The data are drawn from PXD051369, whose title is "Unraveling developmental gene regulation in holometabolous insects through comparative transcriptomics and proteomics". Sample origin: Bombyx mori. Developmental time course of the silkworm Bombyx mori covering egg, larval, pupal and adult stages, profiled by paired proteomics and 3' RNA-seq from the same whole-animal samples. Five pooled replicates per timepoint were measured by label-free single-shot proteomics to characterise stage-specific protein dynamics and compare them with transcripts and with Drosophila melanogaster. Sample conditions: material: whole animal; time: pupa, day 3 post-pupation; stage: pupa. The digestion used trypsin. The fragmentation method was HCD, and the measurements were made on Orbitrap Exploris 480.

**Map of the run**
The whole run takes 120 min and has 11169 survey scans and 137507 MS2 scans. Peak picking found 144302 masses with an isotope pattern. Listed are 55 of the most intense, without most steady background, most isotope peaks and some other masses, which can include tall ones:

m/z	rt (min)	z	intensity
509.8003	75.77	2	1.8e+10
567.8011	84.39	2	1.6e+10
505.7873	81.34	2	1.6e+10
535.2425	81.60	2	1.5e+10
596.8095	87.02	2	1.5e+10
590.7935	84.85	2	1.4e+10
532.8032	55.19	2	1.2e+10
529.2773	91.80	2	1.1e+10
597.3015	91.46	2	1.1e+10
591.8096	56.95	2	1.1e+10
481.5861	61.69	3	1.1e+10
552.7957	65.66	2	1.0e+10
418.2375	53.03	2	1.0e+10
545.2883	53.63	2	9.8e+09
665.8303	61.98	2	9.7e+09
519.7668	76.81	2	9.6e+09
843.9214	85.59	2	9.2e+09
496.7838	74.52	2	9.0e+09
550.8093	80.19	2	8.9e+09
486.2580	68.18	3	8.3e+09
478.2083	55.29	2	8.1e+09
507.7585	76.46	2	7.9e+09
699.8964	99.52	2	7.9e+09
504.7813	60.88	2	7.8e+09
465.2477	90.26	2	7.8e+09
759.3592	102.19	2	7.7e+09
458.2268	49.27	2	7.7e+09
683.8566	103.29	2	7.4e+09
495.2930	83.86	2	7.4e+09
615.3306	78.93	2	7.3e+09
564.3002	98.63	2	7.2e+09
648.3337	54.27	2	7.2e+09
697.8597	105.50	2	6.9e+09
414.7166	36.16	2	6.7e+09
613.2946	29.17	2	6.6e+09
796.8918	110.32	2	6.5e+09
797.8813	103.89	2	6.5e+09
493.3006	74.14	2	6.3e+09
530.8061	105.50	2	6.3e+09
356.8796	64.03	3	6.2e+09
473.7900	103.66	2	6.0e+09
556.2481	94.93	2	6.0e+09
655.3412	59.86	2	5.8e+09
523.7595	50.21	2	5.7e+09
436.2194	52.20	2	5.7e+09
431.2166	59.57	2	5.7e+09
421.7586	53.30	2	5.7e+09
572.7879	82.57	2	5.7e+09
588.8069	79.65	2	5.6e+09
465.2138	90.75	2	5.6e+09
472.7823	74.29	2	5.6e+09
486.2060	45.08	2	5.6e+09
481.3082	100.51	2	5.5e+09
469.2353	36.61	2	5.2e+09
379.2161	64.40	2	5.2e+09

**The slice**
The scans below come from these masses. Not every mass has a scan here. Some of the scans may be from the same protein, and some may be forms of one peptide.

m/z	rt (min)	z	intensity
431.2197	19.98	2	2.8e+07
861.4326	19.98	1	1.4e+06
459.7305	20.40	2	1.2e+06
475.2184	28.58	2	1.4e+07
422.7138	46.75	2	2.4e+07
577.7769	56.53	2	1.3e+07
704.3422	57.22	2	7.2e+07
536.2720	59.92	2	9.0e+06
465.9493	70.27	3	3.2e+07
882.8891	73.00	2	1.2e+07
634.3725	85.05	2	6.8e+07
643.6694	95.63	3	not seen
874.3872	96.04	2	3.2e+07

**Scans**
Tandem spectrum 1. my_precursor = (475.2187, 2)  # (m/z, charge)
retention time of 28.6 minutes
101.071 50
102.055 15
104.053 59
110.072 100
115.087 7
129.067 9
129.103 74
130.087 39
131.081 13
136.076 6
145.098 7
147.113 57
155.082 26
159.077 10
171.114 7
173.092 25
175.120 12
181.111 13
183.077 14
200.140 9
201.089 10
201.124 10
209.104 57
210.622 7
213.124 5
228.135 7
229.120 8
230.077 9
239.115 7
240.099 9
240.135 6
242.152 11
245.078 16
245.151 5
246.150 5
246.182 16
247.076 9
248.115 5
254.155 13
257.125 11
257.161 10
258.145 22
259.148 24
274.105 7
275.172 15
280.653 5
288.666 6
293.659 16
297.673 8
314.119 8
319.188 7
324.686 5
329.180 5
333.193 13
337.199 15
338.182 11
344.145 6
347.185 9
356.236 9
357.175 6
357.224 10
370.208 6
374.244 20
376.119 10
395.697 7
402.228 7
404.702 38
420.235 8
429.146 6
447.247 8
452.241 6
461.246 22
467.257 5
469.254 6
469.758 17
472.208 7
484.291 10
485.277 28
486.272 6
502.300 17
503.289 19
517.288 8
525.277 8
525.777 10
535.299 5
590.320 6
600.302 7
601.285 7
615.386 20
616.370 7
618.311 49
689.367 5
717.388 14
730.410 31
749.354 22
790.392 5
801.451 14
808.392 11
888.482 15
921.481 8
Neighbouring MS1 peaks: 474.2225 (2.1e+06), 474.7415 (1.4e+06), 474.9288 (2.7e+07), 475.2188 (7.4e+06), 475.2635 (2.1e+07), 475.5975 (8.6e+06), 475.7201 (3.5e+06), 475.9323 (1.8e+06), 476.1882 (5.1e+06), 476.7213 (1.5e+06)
Marked peaks:
Q immonium	101.071
a1	102.055
M immonium	104.053
y1-H2O	129.103
y1-NH3	130.087
y1	147.113
a2	173.092
b2-H2O	183.077
b2	201.089
y2-H2O	257.161
y2-NH3	258.145
y2	275.172
b3-H2O	314.119
internal DEV	344.145
y3	374.244
internal MDE	376.119
b4-H2O	429.146
internal DEVQ	472.208
y4-H2O	485.277
y4	503.289
y5-H2O	600.302
y5-NH3	601.285
y5	618.311
y6	749.354
Possible peptides:
1. EAMDEVQK, probability 0.99
Another precursor seems to contribute: HAKPTSADLQQVK/3 at m/z 474.93, with b2 209.104, y2 246.182, b3 337.199, y4 502.300, b5 535.299, y5 615.386, y6 730.410, y7 801.451, y8 888.482, b9 921.481

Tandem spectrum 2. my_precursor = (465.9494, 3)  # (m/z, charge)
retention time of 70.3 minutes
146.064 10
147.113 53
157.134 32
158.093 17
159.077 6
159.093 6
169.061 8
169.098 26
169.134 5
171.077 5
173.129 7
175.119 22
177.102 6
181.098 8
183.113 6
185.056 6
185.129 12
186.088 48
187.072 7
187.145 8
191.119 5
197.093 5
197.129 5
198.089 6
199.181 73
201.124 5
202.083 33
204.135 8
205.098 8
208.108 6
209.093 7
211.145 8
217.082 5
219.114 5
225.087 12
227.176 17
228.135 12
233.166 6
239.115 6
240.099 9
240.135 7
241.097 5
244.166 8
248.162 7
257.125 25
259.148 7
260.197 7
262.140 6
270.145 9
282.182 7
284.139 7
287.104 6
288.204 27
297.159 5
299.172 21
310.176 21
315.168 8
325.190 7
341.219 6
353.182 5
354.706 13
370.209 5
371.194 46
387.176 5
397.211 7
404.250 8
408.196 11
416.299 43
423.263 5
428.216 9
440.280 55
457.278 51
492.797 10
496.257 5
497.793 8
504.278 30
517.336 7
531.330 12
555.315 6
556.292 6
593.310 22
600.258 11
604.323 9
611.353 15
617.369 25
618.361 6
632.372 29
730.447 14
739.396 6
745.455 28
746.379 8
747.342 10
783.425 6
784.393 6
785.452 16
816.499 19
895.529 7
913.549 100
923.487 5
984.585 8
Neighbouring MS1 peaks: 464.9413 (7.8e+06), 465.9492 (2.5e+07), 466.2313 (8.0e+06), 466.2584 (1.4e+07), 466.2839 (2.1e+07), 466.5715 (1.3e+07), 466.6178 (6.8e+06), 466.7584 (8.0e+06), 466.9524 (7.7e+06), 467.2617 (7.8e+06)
Marked peaks:
y1	147.113
a2	199.181
b2	227.176
internal AAP	240.135
internal NAA	257.125
internal PAL	282.182
internal LNA	299.172
b3	341.219
internal LNAA	370.209
y3	416.299
y8^2	457.278
y9^2	492.797
y4	531.330
y5	632.372
y6	745.455
y7	816.499
y8-H2O	895.529
y8	913.549
y9	984.585
Possible peptides:
1. LLNAAPALTDIRK, probability 0.99

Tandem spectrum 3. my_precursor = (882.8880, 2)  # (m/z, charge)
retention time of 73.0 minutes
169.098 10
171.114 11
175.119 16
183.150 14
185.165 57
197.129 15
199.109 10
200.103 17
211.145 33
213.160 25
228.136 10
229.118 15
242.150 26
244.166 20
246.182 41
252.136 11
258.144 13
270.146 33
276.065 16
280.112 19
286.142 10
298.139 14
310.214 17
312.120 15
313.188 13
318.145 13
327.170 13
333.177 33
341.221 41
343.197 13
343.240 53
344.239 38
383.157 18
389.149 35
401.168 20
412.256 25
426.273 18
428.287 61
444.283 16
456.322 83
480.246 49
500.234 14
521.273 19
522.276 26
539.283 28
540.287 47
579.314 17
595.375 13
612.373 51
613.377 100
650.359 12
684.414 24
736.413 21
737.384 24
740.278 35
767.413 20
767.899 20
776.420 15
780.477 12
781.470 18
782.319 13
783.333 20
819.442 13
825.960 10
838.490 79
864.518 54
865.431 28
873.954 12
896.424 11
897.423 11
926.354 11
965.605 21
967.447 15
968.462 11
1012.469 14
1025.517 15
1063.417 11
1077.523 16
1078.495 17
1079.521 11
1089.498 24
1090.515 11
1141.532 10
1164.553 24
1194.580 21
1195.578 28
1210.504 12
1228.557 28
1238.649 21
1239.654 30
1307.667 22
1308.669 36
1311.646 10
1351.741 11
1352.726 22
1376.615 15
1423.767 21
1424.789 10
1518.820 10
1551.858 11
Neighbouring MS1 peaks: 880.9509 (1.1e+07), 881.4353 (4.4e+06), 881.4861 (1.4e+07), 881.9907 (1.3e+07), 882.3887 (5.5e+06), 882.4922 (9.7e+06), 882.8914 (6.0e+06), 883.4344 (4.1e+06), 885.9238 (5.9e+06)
Marked peaks:
b2	229.118
y2-H2O	258.144
y3	333.177
b3	389.149
y4	480.246
y5	579.314
y6	650.359
y7	737.384
y8	865.431
y9	1012.469
y10-CH4SO	1077.523
y10	1141.532
y11-CH4SO	1164.553
y11	1228.557
Possible peptides:
1. IDC[Carbamidomethyl]FSEM[Oxidation]QSAVFGEK as its M+1 isotope, probability 0.90

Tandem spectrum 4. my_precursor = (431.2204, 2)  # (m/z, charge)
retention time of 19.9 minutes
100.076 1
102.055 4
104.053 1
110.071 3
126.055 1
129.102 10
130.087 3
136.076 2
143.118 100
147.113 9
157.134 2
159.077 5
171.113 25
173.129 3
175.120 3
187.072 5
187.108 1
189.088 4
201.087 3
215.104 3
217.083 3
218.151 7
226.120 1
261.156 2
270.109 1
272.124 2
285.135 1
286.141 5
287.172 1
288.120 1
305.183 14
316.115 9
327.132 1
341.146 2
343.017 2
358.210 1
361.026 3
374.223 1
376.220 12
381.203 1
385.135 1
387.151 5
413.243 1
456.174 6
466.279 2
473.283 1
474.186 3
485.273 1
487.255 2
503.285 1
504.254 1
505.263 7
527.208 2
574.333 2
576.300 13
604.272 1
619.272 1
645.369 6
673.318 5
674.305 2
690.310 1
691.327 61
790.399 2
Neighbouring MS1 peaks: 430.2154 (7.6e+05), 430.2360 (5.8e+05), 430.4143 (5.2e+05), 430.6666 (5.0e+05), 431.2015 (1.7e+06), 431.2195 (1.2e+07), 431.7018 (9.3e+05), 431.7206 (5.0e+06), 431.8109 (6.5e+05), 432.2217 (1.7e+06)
Marked peaks:
E immonium	102.055
y1-H2O	129.102
y1-NH3	130.087
a2	143.118
y1	147.113
internal AS	159.077
b2	171.113
internal DA	187.072
internal VD-CO	187.108
internal AE	201.087
internal VD	215.104
y2	218.151
internal EAS-H2O	270.109
internal AEA	272.124
b3	286.141
y3-H2O	287.172
internal EAS	288.120
y3	305.183
internal DAE	316.115
y4-H2O	358.210
y4	376.220
internal DAEA	387.151
y5-H2O	487.255
y5	505.263
y6	576.300
y7-H2O	673.318
y7-NH3	674.305
y7	691.327
y8	790.399
Possible peptides:
1. AVDAEASAK, probability 0.99

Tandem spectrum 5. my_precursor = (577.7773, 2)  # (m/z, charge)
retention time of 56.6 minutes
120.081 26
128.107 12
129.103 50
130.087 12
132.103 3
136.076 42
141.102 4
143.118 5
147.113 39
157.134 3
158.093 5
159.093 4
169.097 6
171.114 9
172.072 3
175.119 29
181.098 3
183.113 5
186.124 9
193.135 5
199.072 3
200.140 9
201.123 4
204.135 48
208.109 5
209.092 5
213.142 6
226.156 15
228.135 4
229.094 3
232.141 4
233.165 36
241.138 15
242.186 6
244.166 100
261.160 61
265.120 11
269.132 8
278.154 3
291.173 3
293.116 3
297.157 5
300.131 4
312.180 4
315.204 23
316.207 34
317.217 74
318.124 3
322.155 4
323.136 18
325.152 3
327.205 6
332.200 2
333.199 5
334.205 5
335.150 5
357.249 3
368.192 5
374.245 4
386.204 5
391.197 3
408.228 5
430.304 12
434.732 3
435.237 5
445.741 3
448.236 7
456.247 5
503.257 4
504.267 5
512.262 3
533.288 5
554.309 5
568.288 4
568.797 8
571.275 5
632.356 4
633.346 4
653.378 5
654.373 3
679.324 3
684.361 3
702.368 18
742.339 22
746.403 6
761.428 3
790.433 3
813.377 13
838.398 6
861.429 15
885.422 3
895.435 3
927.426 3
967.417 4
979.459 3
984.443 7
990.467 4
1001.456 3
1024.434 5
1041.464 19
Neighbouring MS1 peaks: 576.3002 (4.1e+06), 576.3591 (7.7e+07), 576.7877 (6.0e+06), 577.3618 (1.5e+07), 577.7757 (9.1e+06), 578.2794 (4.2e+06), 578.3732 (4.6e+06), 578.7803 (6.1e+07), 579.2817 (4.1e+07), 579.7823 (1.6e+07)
Marked peaks:
Y immonium	136.076
a2	143.118
y1-NH3	158.093
b2	171.114
y1	175.119
a3	200.140
b3	228.135
y2-NH3	318.124
b4-NH3	325.152
y2	335.150
y3	448.236
y5	742.339
y6	813.377
y7	927.426
y8-NH3	967.417
y8	984.443
y9-NH3	1024.434
y9	1041.464
Possible peptides:
1. LGGNAYMIC[Carbamidomethyl]R, probability 0.99

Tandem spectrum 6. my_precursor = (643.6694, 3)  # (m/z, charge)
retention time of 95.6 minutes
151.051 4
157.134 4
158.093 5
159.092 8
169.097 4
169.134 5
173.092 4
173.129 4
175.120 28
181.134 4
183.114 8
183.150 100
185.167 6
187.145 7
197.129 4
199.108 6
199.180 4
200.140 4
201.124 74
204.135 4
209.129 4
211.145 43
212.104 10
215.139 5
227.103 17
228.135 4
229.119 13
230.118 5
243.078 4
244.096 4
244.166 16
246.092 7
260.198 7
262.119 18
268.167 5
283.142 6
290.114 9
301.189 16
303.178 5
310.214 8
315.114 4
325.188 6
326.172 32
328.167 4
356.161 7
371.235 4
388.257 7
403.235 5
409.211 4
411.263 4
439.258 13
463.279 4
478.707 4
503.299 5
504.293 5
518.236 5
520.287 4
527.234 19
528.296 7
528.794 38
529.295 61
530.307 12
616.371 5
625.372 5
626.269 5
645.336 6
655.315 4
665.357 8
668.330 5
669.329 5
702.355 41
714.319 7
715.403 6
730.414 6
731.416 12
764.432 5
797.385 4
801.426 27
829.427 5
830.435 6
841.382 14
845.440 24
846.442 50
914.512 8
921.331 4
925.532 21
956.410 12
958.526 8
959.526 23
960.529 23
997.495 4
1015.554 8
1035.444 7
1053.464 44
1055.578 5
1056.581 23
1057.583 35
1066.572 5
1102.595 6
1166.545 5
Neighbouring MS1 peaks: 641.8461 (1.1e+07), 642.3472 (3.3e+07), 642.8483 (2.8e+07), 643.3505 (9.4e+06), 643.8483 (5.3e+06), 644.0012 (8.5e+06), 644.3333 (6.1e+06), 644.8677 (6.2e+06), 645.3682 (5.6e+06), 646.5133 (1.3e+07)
Marked peaks:
y1-NH3	158.093
y1	175.120
b2	246.092
y3	303.178
b3-H2O	315.114
y5	530.307
y6	645.336
y13^2	665.357
y7	702.355
b7	714.319
y8	801.426
y9	914.512
b10-H2O	997.495
y10	1015.554
y11	1102.595
Possible peptides:
1. MNSVAPNLSTLVGDQVGAR, probability 0.90
Another precursor seems to contribute: DLPIDNLDQLK/2 at m/z 642.35, with b2 229.119, y2 260.198, b3 326.172, y3 388.257, b4 439.258, y5 616.371, b6 668.330, y6 730.414, y7 845.440, y8 958.526, y9 1055.578

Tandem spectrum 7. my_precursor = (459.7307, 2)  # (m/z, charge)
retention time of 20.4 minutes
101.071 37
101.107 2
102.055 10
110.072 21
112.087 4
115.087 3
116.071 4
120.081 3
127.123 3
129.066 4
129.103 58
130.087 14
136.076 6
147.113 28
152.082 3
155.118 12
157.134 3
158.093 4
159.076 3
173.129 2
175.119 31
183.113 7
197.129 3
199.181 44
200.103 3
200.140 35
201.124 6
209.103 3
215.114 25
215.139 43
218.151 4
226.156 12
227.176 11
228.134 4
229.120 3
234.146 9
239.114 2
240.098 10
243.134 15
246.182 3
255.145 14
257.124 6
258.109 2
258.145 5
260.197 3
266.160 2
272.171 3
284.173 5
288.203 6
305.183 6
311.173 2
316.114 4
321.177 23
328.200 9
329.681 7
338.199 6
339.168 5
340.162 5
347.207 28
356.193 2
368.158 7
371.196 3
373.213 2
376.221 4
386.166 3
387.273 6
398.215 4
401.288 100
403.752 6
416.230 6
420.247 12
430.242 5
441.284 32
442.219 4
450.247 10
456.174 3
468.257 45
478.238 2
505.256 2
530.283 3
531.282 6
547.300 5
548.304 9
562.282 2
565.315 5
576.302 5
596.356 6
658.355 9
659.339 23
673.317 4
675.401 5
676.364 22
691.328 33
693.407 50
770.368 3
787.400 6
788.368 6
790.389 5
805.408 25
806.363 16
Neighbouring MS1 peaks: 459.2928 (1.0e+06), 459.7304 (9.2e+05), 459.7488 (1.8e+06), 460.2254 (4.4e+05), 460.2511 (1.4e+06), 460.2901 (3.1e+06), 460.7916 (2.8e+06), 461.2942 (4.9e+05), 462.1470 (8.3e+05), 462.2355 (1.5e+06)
Against scan 4, this peptide measures about 57.02 Da heavier. The peaks in common include scan 4's y1, y2, y3, y4, y6, y7 and y8. Shifted by that mass: that scan's b2 to 228.134.
Marked peaks:
a1	101.071
K immonium	101.107
E immonium	102.055
b1	129.066
y1-H2O	129.103
y1-NH3	130.087
y1	147.113
a2	200.140
y2-NH3	201.124
y2	218.151
b2	228.134
y3	305.183
y4	376.221
y6	576.302
y7-H2O	673.317
y7	691.328
y8	790.389
Possible peptides:
1. [Carbamidomethyl]-AVDAEASAK, probability 0.75

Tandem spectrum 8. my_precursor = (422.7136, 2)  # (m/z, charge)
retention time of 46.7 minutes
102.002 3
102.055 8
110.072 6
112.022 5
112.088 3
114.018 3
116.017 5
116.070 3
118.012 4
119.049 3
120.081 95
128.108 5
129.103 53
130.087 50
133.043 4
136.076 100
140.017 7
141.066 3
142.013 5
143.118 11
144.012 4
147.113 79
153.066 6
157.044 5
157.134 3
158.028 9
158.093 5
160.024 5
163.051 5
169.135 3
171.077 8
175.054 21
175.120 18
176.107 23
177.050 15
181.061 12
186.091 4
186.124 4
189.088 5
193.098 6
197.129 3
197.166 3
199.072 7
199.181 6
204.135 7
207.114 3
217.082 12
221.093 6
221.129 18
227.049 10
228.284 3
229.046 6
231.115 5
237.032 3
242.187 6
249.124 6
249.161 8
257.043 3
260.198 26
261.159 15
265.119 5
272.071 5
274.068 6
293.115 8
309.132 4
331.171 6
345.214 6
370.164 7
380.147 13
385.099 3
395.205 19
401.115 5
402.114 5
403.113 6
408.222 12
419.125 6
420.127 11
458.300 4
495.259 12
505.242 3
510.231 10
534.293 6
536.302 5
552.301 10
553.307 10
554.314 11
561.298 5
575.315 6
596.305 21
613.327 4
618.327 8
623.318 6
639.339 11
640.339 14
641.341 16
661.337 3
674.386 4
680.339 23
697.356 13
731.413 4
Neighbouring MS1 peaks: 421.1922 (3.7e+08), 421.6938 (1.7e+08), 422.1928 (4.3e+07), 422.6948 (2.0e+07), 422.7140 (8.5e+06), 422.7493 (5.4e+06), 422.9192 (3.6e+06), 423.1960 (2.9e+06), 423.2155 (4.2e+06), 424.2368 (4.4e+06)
Marked peaks:
F immonium	120.081
y1-H2O	129.103
y1-NH3	130.087
y1	147.113
y2-H2O	186.124
y2	204.135
a2	221.129
b2-H2O	231.115
b2	249.124
y3	261.159
y4	408.222
y5	495.259
y6	596.305
y7	697.356
Possible peptides:
1. FTTSFGGK, probability 0.99

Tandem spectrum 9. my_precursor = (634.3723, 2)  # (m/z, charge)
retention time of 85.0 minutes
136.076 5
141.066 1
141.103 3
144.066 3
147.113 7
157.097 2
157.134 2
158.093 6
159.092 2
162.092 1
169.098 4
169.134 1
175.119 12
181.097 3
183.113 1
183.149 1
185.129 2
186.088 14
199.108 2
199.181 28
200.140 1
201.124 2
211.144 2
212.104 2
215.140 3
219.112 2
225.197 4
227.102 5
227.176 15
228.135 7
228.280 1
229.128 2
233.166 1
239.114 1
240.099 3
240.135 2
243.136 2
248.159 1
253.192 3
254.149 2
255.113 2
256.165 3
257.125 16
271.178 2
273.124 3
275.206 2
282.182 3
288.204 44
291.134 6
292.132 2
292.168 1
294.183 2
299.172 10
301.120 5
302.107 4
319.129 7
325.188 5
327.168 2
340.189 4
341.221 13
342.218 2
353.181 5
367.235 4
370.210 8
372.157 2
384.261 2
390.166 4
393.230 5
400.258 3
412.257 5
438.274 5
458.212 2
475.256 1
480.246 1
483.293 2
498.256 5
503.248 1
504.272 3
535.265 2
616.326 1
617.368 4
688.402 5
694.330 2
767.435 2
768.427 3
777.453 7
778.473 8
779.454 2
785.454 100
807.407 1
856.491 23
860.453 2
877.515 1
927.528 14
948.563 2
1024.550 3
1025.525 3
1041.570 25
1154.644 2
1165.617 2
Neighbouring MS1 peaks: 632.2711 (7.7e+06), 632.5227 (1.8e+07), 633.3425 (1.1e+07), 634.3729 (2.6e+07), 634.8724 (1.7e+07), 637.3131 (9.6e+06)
Compared with scan 2, the neutral mass is about 128.10 Da lighter. Recurring here: scan 2's b2 and b3. Moved by the same mass, divided by the ion's charge: that scan's y3 to 288.204 (y2 here), y6 to 617.368 (y5 here), y7 to 688.402 (y6 here), y8 to 785.454 (y7 here), y8^2 to 393.230 (y7^2 here).
Marked peaks:
internal AP-CO	141.103
internal AL-CO	157.134
y1-NH3	158.093
internal AP	169.098
y1	175.119
internal AL	185.129
internal NA	186.088
a2	199.181
internal LN-CO	200.140
internal LT	215.140
b2	227.176
internal LN	228.135
internal AAP	240.135
internal NAA	257.125
y2-NH3	271.178
internal PAL	282.182
y2	288.204
internal LNA	299.172
b3	341.221
internal LNAA	370.210
a4	384.261
y7^2	393.230
b4	412.257
b5	483.293
internal PALTD	498.256
y5	617.368
y6	688.402
y7-NH3	768.427
y7	785.454
y8	856.491
y9	927.528
y10-NH3	1024.550
y10	1041.570
Possible peptides:
1. LLNAAPALTDIR, probability 0.99

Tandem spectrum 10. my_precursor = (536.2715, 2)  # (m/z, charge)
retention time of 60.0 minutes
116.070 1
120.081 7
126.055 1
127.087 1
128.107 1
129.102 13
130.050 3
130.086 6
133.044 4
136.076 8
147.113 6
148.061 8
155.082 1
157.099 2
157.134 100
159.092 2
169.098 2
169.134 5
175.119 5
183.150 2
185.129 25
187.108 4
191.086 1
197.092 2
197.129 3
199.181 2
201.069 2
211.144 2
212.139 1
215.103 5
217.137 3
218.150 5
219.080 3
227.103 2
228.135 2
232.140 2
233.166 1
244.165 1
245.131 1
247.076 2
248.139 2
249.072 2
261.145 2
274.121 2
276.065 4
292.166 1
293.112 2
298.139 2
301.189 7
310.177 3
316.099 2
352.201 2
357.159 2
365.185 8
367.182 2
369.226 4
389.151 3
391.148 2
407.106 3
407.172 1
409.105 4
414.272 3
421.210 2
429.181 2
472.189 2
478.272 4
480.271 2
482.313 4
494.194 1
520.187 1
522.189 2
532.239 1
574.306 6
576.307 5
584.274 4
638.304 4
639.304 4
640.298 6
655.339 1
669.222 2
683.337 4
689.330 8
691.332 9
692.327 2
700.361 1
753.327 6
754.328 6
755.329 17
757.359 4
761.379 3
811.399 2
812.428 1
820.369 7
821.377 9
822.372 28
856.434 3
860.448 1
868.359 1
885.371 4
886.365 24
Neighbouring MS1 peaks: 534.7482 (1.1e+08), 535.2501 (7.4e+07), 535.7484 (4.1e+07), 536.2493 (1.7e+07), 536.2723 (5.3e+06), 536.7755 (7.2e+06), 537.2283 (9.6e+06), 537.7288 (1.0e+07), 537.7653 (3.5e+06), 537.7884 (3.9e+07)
Marked peaks:
y1-H2O	130.050
Y immonium	136.076
y1	148.061
y2	261.145
b2	292.166
b3	421.210
b4	584.274
b5	683.337
b6	811.399
Possible peptides:
1. KYEYVQLE, probability 0.90

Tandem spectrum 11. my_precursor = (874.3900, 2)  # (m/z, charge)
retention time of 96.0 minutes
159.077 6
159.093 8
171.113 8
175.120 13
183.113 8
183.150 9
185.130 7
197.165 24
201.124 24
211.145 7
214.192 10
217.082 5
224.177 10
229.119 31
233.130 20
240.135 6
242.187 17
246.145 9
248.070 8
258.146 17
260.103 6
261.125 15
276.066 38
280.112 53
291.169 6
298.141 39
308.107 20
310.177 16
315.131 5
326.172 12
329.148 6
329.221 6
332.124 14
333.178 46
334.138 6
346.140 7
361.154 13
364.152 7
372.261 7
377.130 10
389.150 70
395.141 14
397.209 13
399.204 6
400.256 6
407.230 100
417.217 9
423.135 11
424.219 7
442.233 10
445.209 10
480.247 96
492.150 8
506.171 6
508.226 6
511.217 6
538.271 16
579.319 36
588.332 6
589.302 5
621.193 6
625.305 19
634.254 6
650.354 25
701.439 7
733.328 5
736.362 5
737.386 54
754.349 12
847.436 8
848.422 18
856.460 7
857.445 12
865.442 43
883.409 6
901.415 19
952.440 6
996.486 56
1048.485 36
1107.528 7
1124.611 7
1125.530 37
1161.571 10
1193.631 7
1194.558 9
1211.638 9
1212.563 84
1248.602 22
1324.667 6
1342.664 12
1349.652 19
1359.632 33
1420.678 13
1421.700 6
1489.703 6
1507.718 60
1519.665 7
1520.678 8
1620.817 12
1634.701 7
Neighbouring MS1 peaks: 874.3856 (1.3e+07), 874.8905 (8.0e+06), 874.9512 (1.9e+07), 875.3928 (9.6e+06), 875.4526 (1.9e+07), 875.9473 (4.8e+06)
Marked peaks:
internal SA	159.077
internal AV	171.113
a2	201.124
internal SE	217.082
b2	229.119
internal DC[Carbamidomethyl]-CO	248.070
y2-H2O	258.146
internal DC[Carbamidomethyl]	276.066
internal C[Carbamidomethyl]F-CO	280.112
internal C[Carbamidomethyl]F	308.107
y3	333.178
internal FSE-H2O	346.140
a3	361.154
internal FSE	364.152
internal C[Carbamidomethyl]FS-H2O	377.130
b3	389.150
internal C[Carbamidomethyl]FS	395.141
internal DC[Carbamidomethyl]F	423.135
y8-H2O^2	424.219
y4	480.247
y5	579.319
y6	650.354
y7	737.386
y8-H2O	847.436
y8-NH3	848.422
y8	865.442
y9	996.486
y10-H2O	1107.528
y10	1125.530
y11-H2O	1194.558
y11	1212.563
y12	1359.632
y13	1519.665
y13+i	1520.678
y14	1634.701
Possible peptides:
1. IDC[Carbamidomethyl]FSEMQSAVFGEK, probability 0.99
Another precursor seems to contribute: KISATSIFFESMPYK/2 at m/z 874.95, with b2 242.187, y2 310.177, b3 329.221, b4 400.256, y3 407.230, y4 538.271, y5 625.305, y6 754.349, y7 901.415, y8 1048.485, y9 1161.571, b11 1211.638, y10 1248.602, y11 1349.652, y13 1507.718

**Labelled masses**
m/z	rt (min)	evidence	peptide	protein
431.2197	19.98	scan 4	AVDAEASAK	Nucleolar protein 56 (A0A8R2R4M6)
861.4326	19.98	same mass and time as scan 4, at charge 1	AVDAEASAK	Nucleolar protein 56 (A0A8R2R4M6)
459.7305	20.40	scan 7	[Carbamidomethyl]-AVDAEASAK (uncertain)	Nucleolar protein 56 (A0A8R2R4M6), if the peptide is right
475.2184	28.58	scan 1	EAMDEVQK	Nucleolar protein 56 (A0A8R2R4M6)
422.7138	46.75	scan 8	FTTSFGGK	Ribokinase (A0A8R2ARM2)
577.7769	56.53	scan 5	LGGNAYMIC[Carbamidomethyl]R	Ribokinase (A0A8R2ARM2)
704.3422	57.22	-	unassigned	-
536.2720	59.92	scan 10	KYEYVQLE	Ribokinase (A0A8R2ARM2)
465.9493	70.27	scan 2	LLNAAPALTDIRK	Ribokinase (A0A8R2ARM2)
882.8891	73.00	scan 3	IDC[Carbamidomethyl]FSEM[Oxidation]QSAVFGEK as its M+1 isotope	Nucleolar protein 56 (A0A8R2R4M6)
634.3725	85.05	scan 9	LLNAAPALTDIR	Ribokinase (A0A8R2ARM2)
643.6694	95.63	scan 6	MNSVAPNLSTLVGDQVGAR	Nucleolar protein 56 (A0A8R2R4M6)
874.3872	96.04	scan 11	IDC[Carbamidomethyl]FSEMQSAVFGEK	Nucleolar protein 56 (A0A8R2R4M6)

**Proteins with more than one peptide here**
- Scans 1, 3, 4, 6 and 11: 4 peptides of Nucleolar protein 56 (A0A8R2R4M6). These scans cover residues 291-309, 384-398 and 425-441 of its 462 residues. Scan 7 may belong here too.
- Scans 2, 5, 8, 9 and 10: 5 peptides of Ribokinase (A0A8R2ARM2). These scans cover residues 38-45, 56-65, 163-175 and 307-314 of its 314 residues.